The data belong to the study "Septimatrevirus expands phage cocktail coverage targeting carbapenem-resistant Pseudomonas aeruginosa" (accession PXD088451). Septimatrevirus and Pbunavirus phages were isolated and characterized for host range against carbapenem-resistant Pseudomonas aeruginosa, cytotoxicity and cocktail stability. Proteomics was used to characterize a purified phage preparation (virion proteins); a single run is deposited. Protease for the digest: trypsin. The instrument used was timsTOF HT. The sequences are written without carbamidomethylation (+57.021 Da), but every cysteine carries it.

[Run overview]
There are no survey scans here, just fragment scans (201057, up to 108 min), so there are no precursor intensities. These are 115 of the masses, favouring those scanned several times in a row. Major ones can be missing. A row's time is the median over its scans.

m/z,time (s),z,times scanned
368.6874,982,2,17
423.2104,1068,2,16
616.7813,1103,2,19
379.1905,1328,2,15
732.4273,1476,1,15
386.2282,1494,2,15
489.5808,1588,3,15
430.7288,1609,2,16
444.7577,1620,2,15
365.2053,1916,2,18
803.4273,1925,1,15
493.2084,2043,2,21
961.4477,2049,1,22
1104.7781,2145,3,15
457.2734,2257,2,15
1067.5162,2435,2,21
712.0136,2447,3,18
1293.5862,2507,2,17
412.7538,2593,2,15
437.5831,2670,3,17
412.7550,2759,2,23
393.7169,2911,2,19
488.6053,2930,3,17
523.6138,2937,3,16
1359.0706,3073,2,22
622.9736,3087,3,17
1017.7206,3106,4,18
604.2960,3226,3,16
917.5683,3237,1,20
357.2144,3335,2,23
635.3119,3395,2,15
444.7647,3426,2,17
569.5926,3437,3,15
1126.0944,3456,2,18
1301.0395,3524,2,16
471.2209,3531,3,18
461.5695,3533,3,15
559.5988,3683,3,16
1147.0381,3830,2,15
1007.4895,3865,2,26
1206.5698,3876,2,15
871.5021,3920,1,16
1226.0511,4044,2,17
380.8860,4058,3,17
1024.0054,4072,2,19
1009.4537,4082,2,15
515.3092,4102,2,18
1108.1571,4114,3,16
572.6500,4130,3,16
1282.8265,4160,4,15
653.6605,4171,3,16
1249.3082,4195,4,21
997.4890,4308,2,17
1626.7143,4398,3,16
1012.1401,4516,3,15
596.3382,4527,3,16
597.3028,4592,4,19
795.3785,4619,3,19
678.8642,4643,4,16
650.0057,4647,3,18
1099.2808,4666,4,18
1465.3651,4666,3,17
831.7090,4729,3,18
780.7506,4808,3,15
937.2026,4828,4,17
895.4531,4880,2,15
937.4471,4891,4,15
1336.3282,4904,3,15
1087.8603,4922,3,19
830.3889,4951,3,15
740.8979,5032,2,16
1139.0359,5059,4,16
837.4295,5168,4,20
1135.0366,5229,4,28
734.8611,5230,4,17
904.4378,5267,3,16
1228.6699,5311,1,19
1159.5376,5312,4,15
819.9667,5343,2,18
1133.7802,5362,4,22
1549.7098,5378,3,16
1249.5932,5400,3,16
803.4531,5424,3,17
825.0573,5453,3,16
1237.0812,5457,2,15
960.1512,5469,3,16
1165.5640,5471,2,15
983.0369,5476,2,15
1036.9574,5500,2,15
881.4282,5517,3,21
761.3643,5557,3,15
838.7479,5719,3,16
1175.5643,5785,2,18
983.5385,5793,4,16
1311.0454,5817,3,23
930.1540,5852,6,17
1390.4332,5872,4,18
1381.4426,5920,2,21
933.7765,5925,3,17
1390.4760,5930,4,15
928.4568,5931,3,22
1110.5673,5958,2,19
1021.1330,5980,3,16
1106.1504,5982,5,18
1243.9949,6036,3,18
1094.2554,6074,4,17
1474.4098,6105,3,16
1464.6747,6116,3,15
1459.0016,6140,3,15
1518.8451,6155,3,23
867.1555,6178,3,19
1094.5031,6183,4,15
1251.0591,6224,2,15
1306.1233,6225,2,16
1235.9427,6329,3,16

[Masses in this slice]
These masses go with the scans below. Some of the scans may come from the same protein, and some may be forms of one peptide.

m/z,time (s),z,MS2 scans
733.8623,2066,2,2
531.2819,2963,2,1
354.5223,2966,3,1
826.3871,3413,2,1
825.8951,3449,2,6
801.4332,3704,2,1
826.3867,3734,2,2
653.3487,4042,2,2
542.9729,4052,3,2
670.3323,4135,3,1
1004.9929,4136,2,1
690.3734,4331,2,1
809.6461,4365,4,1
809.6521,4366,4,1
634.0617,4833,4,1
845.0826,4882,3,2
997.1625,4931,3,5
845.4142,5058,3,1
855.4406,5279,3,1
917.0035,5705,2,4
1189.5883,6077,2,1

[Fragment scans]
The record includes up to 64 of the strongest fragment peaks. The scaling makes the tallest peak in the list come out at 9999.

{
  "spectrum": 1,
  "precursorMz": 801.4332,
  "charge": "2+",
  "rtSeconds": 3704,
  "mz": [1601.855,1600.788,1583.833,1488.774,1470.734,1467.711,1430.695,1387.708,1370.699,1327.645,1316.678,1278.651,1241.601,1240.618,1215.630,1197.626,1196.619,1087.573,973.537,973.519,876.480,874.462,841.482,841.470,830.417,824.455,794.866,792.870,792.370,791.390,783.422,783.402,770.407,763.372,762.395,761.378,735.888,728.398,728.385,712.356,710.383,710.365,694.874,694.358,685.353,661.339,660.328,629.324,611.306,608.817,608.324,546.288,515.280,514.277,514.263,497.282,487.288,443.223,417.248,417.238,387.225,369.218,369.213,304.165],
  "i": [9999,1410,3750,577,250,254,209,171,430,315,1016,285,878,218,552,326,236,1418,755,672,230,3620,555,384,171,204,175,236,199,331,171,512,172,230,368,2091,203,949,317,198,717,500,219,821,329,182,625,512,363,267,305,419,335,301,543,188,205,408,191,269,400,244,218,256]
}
Sequences that fit: {"LTATQNVITNELER": "99%"}
Assignments: 304.165 = y2; 369.213 = b4-H2O; 387.225 = b4; 417.248 = y3; 443.223 = internal TQNV; 487.288 = a5; 497.282 = b5-H2O; 515.280 = b5; 546.288 = y4; 608.324 = y10 2+; 611.306 = b6-H2O; 629.324 = b6; 660.328 = y5; 685.353 = y12-H2O 2+; 694.358 = y12 2+; 710.383 = b7-H2O; 728.398 = b7; 735.888 = y13-H2O 2+; 761.378 = y6; 824.455 = b8-NH3; 841.482 = b8; 874.462 = y7; 973.537 = y8; 1087.573 = y9; 1197.626 = y10-H2O; 1215.630 = y10; 1316.678 = y11; 1370.699 = y12-NH3; 1387.708 = y12; 1470.734 = y13-H2O; 1488.774 = y13; 1601.855 = precursor

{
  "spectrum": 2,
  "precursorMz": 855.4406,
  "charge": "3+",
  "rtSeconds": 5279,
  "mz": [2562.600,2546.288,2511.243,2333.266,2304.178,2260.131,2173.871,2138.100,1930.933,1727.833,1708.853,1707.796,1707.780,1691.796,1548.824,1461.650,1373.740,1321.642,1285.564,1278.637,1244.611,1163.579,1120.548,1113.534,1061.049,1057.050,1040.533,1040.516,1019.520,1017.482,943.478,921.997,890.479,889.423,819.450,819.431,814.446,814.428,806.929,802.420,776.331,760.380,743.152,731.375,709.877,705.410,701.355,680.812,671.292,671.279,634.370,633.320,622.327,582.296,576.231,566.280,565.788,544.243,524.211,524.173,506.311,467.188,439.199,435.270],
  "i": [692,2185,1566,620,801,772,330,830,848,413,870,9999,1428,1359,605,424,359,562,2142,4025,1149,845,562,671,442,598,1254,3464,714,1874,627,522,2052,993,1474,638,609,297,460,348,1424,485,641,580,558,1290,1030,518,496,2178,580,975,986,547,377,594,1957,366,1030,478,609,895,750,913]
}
Sequences that fit: {"NQSGGNFALQILGTGSEANAQAFIR": "99%"}
Assignments: 435.270 = y3; 506.311 = y4; 582.296 = y11 2+; 634.370 = y5; 705.410 = y6; 776.331 = b8; 802.420 = y7-NH3; 819.450 = y7; 889.423 = b9; 890.479 = y8; 921.997 = y18-NH3 2+; 1017.482 = b10; 1019.520 = y9; 1061.049 = y20 2+; 1113.534 = b11-NH3; 1163.579 = y11; 1321.642 = y13; 1727.833 = b18-H2O; 1930.933 = b20; 2304.178 = y23-H2O

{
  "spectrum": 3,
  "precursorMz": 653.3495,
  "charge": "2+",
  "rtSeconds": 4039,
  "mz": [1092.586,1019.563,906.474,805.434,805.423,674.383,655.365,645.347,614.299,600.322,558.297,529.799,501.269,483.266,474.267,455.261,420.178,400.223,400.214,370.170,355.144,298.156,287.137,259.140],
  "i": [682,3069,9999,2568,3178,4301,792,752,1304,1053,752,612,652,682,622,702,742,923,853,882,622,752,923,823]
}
Sequences that fit: {"SGAAITMAESVIR": "90%"}
Assignments: 259.140 = a4; 287.137 = b4; 400.223 = b5; 483.266 = b6-H2O; 501.269 = b6; 614.299 = b7-H2O; 674.383 = y6; 805.423 = y7; 906.474 = y8; 1019.563 = y9

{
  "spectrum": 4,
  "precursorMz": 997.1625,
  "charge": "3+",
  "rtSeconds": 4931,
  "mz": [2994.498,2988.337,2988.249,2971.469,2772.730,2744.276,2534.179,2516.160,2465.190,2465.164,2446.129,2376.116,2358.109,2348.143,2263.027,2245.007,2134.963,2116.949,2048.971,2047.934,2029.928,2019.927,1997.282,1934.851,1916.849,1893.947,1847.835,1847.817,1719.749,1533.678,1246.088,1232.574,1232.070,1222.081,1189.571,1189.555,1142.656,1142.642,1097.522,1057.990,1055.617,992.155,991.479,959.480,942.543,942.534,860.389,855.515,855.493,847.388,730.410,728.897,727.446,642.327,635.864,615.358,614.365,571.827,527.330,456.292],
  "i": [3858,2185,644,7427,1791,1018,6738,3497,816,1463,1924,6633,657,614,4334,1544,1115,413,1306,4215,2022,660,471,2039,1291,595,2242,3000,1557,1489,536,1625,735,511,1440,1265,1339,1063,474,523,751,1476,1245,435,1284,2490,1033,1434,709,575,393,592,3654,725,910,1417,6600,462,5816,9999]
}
Sequences that fit: {"IADERPQTGEFSSDWQSLSQLSAPLAR": "90%"}
Assignments: 456.292 = y4; 527.330 = y5; 571.827 = y11 2+; 614.365 = y6; 635.864 = y12 2+; 727.446 = y7; 728.897 = y13 2+; 855.515 = y8; 860.389 = b15 2+; 942.534 = y9; 991.479 = precursor-NH3 3+; 1055.617 = y10; 1097.522 = b10; 1142.656 = y11; 1232.070 = b22 2+; 1232.574 = b22 2+ iso1; 1533.678 = b14; 1719.749 = b15; 1847.817 = b16; 1916.849 = b17-H2O; 1934.851 = b17; 2019.927 = a18; 2029.928 = b18-H2O; 2047.934 = b18; 2116.949 = b19-H2O; 2134.963 = b19; 2245.007 = b20-H2O; 2263.027 = b20; 2358.109 = b21-H2O; 2376.116 = b21; 2446.129 = b22-NH3; 2516.160 = b23-H2O; 2534.179 = b23; 2744.276 = b25

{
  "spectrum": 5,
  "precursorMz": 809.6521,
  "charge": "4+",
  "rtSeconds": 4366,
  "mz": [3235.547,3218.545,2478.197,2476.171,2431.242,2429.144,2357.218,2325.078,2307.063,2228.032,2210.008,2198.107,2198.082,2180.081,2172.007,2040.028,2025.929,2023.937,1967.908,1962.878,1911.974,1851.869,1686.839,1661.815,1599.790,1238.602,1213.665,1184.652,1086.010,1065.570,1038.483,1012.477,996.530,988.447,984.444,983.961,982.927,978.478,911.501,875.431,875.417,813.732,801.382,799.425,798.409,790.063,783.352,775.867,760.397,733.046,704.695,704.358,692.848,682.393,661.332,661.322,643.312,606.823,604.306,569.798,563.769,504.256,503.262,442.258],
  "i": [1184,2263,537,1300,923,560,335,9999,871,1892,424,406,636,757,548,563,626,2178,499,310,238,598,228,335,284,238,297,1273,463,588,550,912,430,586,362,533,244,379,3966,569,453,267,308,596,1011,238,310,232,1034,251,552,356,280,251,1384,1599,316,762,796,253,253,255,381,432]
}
Sequences that fit: {"YHVVALDLPGFGDSSKPQQASYDVGTQAER": "99%"}
Assignments: 503.262 = y4; 604.306 = y5; 606.823 = b11 2+; 643.312 = y6-H2O; 661.322 = y6; 692.848 = b13 2+; 704.358 = b20 3+; 704.695 = b20 3+ iso1; 760.397 = y7; 798.409 = b7; 875.417 = y8; 911.501 = b8; 983.961 = y18 2+; 1012.477 = y19 2+; 1038.483 = y9; 1065.570 = b10; 1086.010 = y20 2+; 1238.602 = b23 2+; 1686.839 = b16; 1851.869 = y17; 1911.974 = b18; 2023.937 = y19; 2040.028 = b19; 2180.081 = b21-H2O; 2198.082 = b21; 2210.008 = y21-H2O; 2228.032 = y21; 2307.063 = y22-H2O; 2325.078 = y22; 2476.171 = b23

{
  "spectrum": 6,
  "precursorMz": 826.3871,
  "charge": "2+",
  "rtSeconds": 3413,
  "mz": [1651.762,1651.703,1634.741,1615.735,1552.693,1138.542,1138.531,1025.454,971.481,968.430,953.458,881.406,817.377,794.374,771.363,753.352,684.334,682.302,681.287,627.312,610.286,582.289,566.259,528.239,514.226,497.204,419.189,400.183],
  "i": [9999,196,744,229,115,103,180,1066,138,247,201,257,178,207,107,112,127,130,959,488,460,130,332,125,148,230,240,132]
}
Sequences that fit: {"VGDQNLGSSLN(+0.98)FEDR": "99%"}
Assignments: 400.183 = b4; 419.189 = y3; 497.204 = b5-NH3; 514.226 = b5; 566.259 = y4; 610.286 = b6-NH3; 627.312 = b6; 681.287 = y5; 682.302 = y12-NH3 2+; 684.334 = b7; 753.352 = b8-H2O; 771.363 = b8; 794.374 = y6; 817.377 = precursor-H2O 2+; 881.406 = y7; 953.458 = b10-H2O; 968.430 = y8; 971.481 = b10; 1025.454 = y9; 1138.542 = y10; 1552.693 = y14; 1651.762 = precursor

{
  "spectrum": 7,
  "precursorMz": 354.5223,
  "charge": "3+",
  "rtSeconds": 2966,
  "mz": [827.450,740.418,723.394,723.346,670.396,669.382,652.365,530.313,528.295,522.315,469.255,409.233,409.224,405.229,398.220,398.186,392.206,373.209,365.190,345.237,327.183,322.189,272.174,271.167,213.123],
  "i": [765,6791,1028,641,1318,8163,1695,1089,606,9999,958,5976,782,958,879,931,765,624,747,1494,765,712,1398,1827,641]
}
Sequences that fit: {"FSSAFLHPR": "99%"}
Assignments: 272.174 = y2; 392.206 = y3-NH3; 398.220 = internal FLH; 405.229 = y7-H2O 2+; 409.233 = y3; 469.255 = internal AFLH; 522.315 = y4; 652.365 = y5-NH3; 669.382 = y5; 723.394 = y6-NH3; 740.418 = y6; 827.450 = y7

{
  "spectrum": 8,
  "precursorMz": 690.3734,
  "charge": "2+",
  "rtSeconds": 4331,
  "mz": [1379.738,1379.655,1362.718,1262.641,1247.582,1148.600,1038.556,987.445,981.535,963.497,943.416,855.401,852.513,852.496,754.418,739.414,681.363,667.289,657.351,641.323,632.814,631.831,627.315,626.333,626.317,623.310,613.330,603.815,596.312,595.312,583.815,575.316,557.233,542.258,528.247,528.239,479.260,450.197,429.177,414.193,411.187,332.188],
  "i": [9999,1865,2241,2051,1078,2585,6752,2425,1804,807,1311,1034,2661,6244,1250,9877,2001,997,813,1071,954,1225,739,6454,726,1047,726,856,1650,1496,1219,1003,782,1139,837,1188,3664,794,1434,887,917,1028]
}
Sequences that fit: {"VGGQGEILFFNAK": "99%"}
Assignments: 332.188 = y3; 479.260 = y4; 528.239 = b6; 583.815 = y10 2+; 603.815 = y11-NH3 2+; 613.330 = a7; 623.310 = b7-H2O; 626.333 = y5; 631.831 = y12-H2O 2+; 641.323 = b7; 681.363 = precursor-H2O 2+; 739.414 = y6; 754.418 = b8; 852.496 = y7; 981.535 = y8; 1038.556 = y9; 1148.600 = y10-H2O; 1262.641 = y12-H2O

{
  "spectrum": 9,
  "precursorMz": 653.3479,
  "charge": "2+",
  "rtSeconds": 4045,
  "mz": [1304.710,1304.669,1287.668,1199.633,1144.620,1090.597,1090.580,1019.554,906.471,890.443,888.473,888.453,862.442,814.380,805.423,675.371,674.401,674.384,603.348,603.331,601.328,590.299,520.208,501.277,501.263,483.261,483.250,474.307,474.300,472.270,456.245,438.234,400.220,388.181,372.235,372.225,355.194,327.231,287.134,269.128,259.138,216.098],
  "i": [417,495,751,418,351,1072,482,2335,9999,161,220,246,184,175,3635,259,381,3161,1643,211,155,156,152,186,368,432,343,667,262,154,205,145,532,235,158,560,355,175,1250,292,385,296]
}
The same precursor as scan 3 and at about the same time. Recurring here: scan 3's b4, b5, b6, y6, y7, y8 and y9.
Sequences that fit: {"SGAAITMAESVIR": "99%"}
Assignments: 216.098 = b3; 259.138 = a4; 287.134 = b4; 372.225 = a5; 400.220 = b5; 474.300 = y4; 483.261 = b6-H2O; 501.263 = b6; 501.277 = y9-H2O 2+; 603.348 = y5; 674.384 = y6; 805.423 = y7; 814.380 = b9-H2O; 888.453 = y8-H2O; 906.471 = y8; 1019.554 = y9; 1090.597 = y10

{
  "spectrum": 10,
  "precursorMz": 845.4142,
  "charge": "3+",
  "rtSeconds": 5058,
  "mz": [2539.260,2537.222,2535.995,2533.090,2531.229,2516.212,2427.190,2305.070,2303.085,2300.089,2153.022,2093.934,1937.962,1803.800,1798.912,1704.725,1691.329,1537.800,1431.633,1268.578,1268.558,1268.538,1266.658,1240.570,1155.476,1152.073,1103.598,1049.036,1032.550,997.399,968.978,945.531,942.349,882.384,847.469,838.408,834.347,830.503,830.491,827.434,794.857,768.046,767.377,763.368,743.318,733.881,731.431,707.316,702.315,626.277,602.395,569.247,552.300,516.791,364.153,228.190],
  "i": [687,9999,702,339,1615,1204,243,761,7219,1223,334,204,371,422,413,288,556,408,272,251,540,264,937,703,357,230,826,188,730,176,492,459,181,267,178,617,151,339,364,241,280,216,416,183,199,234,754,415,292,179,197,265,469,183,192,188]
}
Sequences that fit: {"YAFTDHFN(+0.98)ASLYASDVEDVLKK": "98%"}
Assignments: 364.153 = internal FTD; 516.791 = y9 2+; 552.300 = y10 2+; 602.395 = y5; 626.277 = b11-NH3 2+; 707.316 = b12-H2O 2+; 731.431 = y6; 733.881 = y13 2+; 743.318 = b13-NH3 2+; 767.377 = y20 3+; 830.503 = y7; 882.384 = b7; 945.531 = y8; 968.978 = y17 2+; 997.399 = b8; 1032.550 = y9; 1103.598 = y10; 1155.476 = b10; 1240.570 = a11; 1266.658 = y11; 1268.558 = b11; 1431.633 = b12; 1537.800 = y14; 1704.725 = b15; 1803.800 = b16; 2153.022 = y19; 2300.089 = y20

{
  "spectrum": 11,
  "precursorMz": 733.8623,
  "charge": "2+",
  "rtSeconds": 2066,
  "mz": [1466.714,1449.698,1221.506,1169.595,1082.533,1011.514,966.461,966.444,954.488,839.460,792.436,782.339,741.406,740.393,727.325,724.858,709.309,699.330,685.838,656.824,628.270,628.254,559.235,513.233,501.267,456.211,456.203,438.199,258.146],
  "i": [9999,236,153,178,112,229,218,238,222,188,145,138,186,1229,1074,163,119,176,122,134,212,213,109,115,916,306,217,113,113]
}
Sequences that fit: {"PAESAGDVPAAPEQK": "99%"}
Assignments: 258.146 = y2-NH3; 438.199 = b5-H2O; 456.211 = b5; 501.267 = y4; 513.233 = b6; 628.254 = b7; 699.330 = a8; 709.309 = b8-H2O; 724.858 = precursor-H2O 2+; 727.325 = b8; 740.393 = y7; 839.460 = y8; 954.488 = y9; 966.461 = b11; 1011.514 = y10; 1082.533 = y11; 1169.595 = y12; 1466.714 = precursor

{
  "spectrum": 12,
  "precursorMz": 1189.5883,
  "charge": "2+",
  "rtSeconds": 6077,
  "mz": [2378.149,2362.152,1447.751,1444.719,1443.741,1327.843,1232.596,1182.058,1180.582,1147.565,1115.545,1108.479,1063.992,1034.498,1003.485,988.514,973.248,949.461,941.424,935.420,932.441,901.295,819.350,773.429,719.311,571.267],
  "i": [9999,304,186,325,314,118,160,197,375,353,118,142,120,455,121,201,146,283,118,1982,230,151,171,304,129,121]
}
Sequences that fit: {"ESDAPFATIADIIVPAQDFDSR": "90%"}
Assignments: 819.350 = b8; 932.441 = b9; 935.420 = y8; 988.514 = y18 2+; 1003.485 = b10; 1034.498 = y9; 1147.565 = y10; 1180.582 = precursor-H2O 2+; 1443.741 = b14; 2378.149 = precursor

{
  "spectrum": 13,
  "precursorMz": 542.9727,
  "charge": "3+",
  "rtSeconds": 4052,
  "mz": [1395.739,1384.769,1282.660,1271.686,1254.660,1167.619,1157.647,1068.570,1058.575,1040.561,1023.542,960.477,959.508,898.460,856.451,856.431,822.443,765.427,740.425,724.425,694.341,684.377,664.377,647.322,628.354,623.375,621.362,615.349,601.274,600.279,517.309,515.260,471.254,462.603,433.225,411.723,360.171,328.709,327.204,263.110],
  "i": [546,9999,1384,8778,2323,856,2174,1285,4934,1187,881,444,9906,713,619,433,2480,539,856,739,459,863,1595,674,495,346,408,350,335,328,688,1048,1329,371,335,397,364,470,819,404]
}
Sequences that fit: {"EIINVVHGTFTQLR": "99%"}
Assignments: 327.204 = internal INV; 411.723 = y7 2+; 471.254 = y8-H2O 2+; 517.309 = y4; 664.377 = y5; 684.377 = y12-NH3 2+; 740.425 = y13-H2O 2+; 765.427 = y6; 822.443 = y7; 959.508 = y8; 1040.561 = y9-H2O; 1058.575 = y9; 1157.647 = y10; 1254.660 = y11-NH3; 1271.686 = y11; 1384.769 = y12

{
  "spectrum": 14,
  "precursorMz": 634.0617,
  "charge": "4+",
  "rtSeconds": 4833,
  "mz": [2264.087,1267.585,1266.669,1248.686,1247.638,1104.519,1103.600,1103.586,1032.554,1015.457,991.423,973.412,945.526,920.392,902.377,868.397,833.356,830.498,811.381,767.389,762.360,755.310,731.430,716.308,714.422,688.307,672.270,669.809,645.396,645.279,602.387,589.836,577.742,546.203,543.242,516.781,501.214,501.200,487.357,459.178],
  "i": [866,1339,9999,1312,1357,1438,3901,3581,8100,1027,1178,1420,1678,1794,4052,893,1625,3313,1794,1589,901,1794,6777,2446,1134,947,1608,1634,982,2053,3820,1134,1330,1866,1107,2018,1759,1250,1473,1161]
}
Against scan 10, the neutral mass is about 1.00 Da lighter. Shared peaks include that scan's y5, y6, y7, y8, y9, y9 2+, y10 and y11.
Sequences that fit: {"YAFTDHFNASLYASDVEDVLKK": "90%"}
Assignments: 487.357 = y4; 516.781 = y9 2+; 577.742 = b10 2+; 602.387 = y5; 731.430 = y6; 830.498 = y7; 945.526 = y8; 1032.554 = y9; 1103.600 = y10; 1266.669 = y11; 1267.585 = b11

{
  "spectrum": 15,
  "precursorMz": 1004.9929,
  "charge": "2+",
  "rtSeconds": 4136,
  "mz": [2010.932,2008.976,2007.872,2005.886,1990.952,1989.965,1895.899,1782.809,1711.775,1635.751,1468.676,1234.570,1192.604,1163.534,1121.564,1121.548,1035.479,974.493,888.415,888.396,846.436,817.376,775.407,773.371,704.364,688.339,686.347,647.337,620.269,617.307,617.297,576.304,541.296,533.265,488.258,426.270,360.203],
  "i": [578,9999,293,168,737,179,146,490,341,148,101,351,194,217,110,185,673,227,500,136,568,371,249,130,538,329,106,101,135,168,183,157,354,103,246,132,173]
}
Sequences that fit: {"LLAQDYAAQFAEAEQGQR": "99%"}
Assignments: 360.203 = y3; 426.270 = b4; 488.258 = y4; 541.296 = b5; 617.297 = y5; 686.347 = b6-H2O; 688.339 = y6; 704.364 = b6; 775.407 = b7; 817.376 = y7; 846.436 = b8; 888.415 = y8; 974.493 = b9; 1035.479 = y9; 1121.564 = b10; 1163.534 = y10; 1192.604 = b11; 1234.570 = y11; 1468.676 = y13; 1711.775 = y15; 1782.809 = y16; 1895.899 = y17; 2008.976 = precursor

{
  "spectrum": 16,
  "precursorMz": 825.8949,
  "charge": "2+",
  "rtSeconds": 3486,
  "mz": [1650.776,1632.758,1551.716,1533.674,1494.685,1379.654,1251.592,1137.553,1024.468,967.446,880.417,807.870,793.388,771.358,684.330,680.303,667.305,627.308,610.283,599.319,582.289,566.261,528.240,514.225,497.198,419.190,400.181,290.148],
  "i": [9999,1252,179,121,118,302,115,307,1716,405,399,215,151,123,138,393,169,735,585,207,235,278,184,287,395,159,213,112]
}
Against scan 6, the neutral mass is about 0.98 Da lighter. Recurring here: scan 6's b4, b5, b6, b7, b8, y3 and y4. Shifted by that mass: that scan's y5 to 680.303, y6 to 793.388, y7 to 880.417, y8 to 967.446, y9 to 1024.468.
Sequences that fit: {"VGDQNLGSSLNFEDR": "99%"}
Assignments: 290.148 = y2; 400.181 = b4; 419.190 = y3; 497.198 = b5-NH3; 514.225 = b5; 566.261 = y4; 599.319 = a6; 610.283 = b6-NH3; 627.308 = b6; 667.305 = b7-NH3; 680.303 = y5; 684.330 = b7; 771.358 = b8; 793.388 = y6; 880.417 = y7; 967.446 = y8; 1024.468 = y9; 1137.553 = y10; 1251.592 = y11; 1379.654 = y12; 1494.685 = y13; 1533.674 = y14-H2O; 1551.716 = y14; 1650.776 = precursor

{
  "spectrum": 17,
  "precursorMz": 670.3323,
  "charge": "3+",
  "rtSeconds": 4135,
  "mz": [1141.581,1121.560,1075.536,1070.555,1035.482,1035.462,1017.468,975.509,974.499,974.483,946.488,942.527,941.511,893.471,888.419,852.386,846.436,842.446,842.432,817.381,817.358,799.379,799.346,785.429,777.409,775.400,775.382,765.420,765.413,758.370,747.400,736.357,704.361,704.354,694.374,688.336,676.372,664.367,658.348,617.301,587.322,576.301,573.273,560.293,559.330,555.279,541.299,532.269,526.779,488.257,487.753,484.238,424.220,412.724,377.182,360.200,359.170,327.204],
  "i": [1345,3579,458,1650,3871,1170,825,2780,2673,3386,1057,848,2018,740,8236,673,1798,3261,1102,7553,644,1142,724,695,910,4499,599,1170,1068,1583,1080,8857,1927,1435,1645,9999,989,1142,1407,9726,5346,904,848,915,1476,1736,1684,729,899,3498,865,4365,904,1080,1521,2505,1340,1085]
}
Same neutral mass as scan 15, at another charge and at about the same time. The peaks in common include scan 15's b10, y3, y4, y5, y6, y7, y8 and y9.
Sequences that fit: {"LLAQDYAAQFAEAEQGQR": "99%"}
Assignments: 360.200 = y3; 488.257 = y4; 541.299 = b5; 573.273 = y10-H2O 2+; 617.301 = y5; 676.372 = a6; 688.336 = y6; 704.361 = b6; 747.400 = a7; 758.370 = b7-NH3; 775.400 = b7; 817.381 = y7; 846.436 = b8; 888.419 = y8; 974.499 = b9; 975.509 = b9 iso1; 1017.468 = y9-H2O; 1035.482 = y9; 1121.560 = b10

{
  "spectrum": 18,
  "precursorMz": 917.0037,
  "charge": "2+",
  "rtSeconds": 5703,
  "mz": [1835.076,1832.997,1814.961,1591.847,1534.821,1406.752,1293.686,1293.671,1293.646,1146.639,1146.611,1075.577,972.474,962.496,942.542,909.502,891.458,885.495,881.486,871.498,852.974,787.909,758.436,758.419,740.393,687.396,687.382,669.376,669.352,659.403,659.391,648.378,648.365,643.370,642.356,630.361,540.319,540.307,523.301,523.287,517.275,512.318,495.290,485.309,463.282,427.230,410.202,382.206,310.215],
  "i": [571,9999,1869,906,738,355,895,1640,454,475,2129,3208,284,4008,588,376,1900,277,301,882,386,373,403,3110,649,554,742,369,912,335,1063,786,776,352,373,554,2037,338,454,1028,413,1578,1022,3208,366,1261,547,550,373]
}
Sequences that fit: {"AGLGQLFALAENYPQLK": "99%"}
Assignments: 410.202 = b5-NH3; 427.230 = b5; 485.309 = y4; 512.318 = a6; 523.287 = b6-NH3; 540.319 = b6; 648.365 = y5; 659.391 = a7; 669.376 = b7-H2O; 687.382 = b7; 758.419 = b8; 787.909 = y14-NH3 2+; 852.974 = y15 2+; 871.498 = b9; 881.486 = y16 2+; 891.458 = y7; 942.542 = b10; 962.496 = y8; 1075.577 = y9; 1146.611 = y10; 1293.686 = y11; 1406.752 = y12; 1534.821 = y13; 1591.847 = y14; 1832.997 = precursor

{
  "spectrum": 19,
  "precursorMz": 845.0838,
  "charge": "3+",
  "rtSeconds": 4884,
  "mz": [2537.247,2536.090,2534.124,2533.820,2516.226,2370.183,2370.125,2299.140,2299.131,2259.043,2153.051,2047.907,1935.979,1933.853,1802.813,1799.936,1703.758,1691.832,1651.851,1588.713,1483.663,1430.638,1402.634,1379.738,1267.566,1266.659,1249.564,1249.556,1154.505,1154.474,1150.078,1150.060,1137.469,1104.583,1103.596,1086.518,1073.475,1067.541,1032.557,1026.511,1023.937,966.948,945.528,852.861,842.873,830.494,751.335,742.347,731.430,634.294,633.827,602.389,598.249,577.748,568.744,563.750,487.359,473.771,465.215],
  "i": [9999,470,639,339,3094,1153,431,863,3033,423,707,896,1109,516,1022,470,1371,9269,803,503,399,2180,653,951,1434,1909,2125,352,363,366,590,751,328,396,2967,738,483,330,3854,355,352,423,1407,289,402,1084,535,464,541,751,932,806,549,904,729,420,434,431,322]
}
Same neutral mass as scan 14, in a different charge state. Recurring here: that scan's y4, y5, y6, y7, y8, y9, y10 and y11.
Sequences that fit: {"YAFTDHFNASLYASDVEDVLKK": "99%"}
Assignments: 465.215 = b4-H2O; 487.359 = y4; 568.744 = b10-H2O 2+; 577.748 = b10 2+; 598.249 = b5; 602.389 = y5; 633.827 = y11 2+; 634.294 = b11 2+; 731.430 = y6; 742.347 = b13-H2O 2+; 751.335 = b13 2+; 830.494 = y7; 945.528 = y8; 1023.937 = b18 2+; 1032.557 = y9; 1067.541 = y19-H2O 2+; 1073.475 = b19 2+; 1103.596 = y10; 1137.469 = b10-NH3; 1150.060 = y20 2+; 1154.505 = b10; 1249.564 = b11-H2O; 1266.659 = y11; 1267.566 = b11; 1379.738 = y12; 1402.634 = a12; 1430.638 = b12; 1483.663 = b13-H2O; 1588.713 = b14; 1651.851 = y15; 1703.758 = b15; 1802.813 = b16; 1935.979 = y17; 2259.043 = b20; 2299.131 = y20; 2370.125 = b21-NH3; 2370.183 = y21

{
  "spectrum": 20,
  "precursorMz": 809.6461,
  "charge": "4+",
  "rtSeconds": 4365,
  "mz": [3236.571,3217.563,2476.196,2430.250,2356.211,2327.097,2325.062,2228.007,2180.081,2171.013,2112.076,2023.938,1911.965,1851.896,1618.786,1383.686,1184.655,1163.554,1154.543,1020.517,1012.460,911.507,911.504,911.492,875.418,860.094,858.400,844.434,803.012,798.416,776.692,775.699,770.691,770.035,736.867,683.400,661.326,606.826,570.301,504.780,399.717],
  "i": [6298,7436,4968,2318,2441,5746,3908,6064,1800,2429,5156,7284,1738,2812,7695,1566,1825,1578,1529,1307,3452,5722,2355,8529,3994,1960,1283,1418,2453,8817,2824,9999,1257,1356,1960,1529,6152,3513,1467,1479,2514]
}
Same precursor as scan 5 and at about the same time. The peaks in common include scan 5's b23, y6, y8, y17, y19, y19 2+, y21 and y22.
Sequences that fit: {"YHVVALDLPGFGDSSKPQQASYDVGTQAER": "90%"}
Assignments: 399.717 = b7 2+; 504.780 = b9 2+; 570.301 = b5; 606.826 = b11 2+; 661.326 = y6; 683.400 = b6; 775.699 = y22 3+; 798.416 = b7; 858.400 = y8-NH3; 875.418 = y8; 911.504 = b8; 1012.460 = y19 2+; 1020.517 = b19 2+; 1154.543 = y22-NH3 2+; 1851.896 = y17; 1911.965 = b18; 2023.938 = y19; 2171.013 = y20; 2180.081 = b21-H2O; 2228.007 = y21; 2325.062 = y22; 2476.196 = b23

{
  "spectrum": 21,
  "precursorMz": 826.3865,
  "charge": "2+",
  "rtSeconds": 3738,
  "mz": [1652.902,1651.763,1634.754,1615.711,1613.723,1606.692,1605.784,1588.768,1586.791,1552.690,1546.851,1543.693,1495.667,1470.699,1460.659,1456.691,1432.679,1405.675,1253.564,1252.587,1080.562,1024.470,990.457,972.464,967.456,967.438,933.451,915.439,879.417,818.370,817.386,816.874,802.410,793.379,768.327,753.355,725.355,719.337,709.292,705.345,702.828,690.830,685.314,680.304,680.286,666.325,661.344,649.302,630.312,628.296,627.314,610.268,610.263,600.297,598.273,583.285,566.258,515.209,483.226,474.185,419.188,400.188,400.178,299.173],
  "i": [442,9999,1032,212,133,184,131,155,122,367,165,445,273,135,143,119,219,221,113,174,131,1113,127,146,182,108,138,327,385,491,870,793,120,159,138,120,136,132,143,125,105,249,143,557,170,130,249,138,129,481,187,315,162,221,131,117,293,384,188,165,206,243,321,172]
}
Same precursor as scan 6, but 5 min later. A modification may sit on another residue here, which would move the fragments between the two sites. Shared peaks include scan 6's b4, y3, y4 and y14.
Sequences that fit: {"VGDQN(+0.98)LGSSLNFEDR": "99%"}
Assignments: 400.178 = b4; 419.188 = y3; 515.209 = b5; 566.258 = y4; 600.297 = a6; 628.296 = b6; 680.304 = y5; 685.314 = b7; 690.830 = y12 2+; 768.327 = y14-NH3 2+; 793.379 = y6; 817.386 = precursor-H2O 2+; 967.456 = y8; 972.464 = b10; 1024.470 = y9; 1252.587 = y11; 1495.667 = y13; 1552.690 = y14; 1651.763 = precursor

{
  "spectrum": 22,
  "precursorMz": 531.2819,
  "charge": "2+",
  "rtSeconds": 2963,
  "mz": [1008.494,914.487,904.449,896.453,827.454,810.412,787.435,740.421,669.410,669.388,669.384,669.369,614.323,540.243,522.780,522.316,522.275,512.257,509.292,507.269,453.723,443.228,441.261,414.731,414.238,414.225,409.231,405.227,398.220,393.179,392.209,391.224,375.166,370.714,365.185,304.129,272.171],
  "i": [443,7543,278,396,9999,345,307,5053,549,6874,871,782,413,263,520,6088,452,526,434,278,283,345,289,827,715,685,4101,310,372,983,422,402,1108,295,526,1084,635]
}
The same neutral mass as scan 7, in a different charge state and at about the same time. The peaks in common include scan 7's y2, y3, y4, y5, y6 and y7.
Sequences that fit: {"FSSAFLHPR": "99%"}
Assignments: 272.171 = y2; 304.129 = b3-H2O; 365.185 = a4; 370.714 = y6 2+; 375.166 = b4-H2O; 391.224 = y3-H2O; 392.209 = y3-NH3; 393.179 = b4; 398.220 = internal FLH; 405.227 = y7-H2O 2+; 409.231 = y3; 414.225 = y7 2+; 522.275 = precursor-H2O 2+; 522.316 = y4; 522.780 = precursor-H2O 2+ iso1; 540.243 = b5; 669.384 = y5; 740.421 = y6; 827.454 = y7; 914.487 = y8

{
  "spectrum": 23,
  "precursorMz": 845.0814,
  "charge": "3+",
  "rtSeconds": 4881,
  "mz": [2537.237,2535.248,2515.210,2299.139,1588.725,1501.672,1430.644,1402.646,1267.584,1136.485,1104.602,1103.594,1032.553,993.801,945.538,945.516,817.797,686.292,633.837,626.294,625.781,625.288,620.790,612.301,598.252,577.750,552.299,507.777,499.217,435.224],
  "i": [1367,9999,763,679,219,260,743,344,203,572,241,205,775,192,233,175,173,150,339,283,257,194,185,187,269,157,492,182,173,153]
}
The same neutral mass as scan 14, at another charge. Recurring here: scan 14's b10 2+, b11, y8, y9 and y10.
Sequences that fit: {"YAFTDHFNASLYASDVEDVLKK": "90%"}
Assignments: 435.224 = internal ASLY; 507.777 = y9-H2O 2+; 552.299 = y10 2+; 577.750 = b10 2+; 598.252 = b5; 625.288 = b11-H2O 2+; 625.781 = b11-NH3 2+; 633.837 = y11 2+; 945.516 = y8; 1032.553 = y9; 1103.594 = y10; 1104.602 = y10 iso1; 1136.485 = b10-H2O; 1267.584 = b11; 1402.646 = a12; 1430.644 = b12; 1501.672 = b13; 1588.725 = b14; 2299.139 = y20

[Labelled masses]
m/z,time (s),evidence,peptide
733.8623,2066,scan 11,PAESAGDVPAAPEQK
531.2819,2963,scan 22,FSSAFLHPR
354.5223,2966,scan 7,FSSAFLHPR
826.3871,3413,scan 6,VGDQNLGSSLN(+0.98)FEDR
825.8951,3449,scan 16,VGDQNLGSSLNFEDR
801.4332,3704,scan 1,LTATQNVITNELER
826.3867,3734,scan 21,VGDQN(+0.98)LGSSLNFEDR
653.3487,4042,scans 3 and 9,SGAAITMAESVIR
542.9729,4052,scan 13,EIINVVHGTFTQLR
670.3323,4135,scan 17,LLAQDYAAQFAEAEQGQR
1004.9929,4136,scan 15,LLAQDYAAQFAEAEQGQR
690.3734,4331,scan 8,VGGQGEILFFNAK
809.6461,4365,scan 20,YHVVALDLPGFGDSSKPQQASYDVGTQAER
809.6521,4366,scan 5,YHVVALDLPGFGDSSKPQQASYDVGTQAER
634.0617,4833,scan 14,YAFTDHFNASLYASDVEDVLKK
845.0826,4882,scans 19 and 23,YAFTDHFNASLYASDVEDVLKK
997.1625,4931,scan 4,IADERPQTGEFSSDWQSLSQLSAPLAR
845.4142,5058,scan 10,YAFTDHFN(+0.98)ASLYASDVEDVLKK
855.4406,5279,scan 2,NQSGGNFALQILGTGSEANAQAFIR
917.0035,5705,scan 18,AGLGQLFALAENYPQLK
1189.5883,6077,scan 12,ESDAPFATIADIIVPAQDFDSR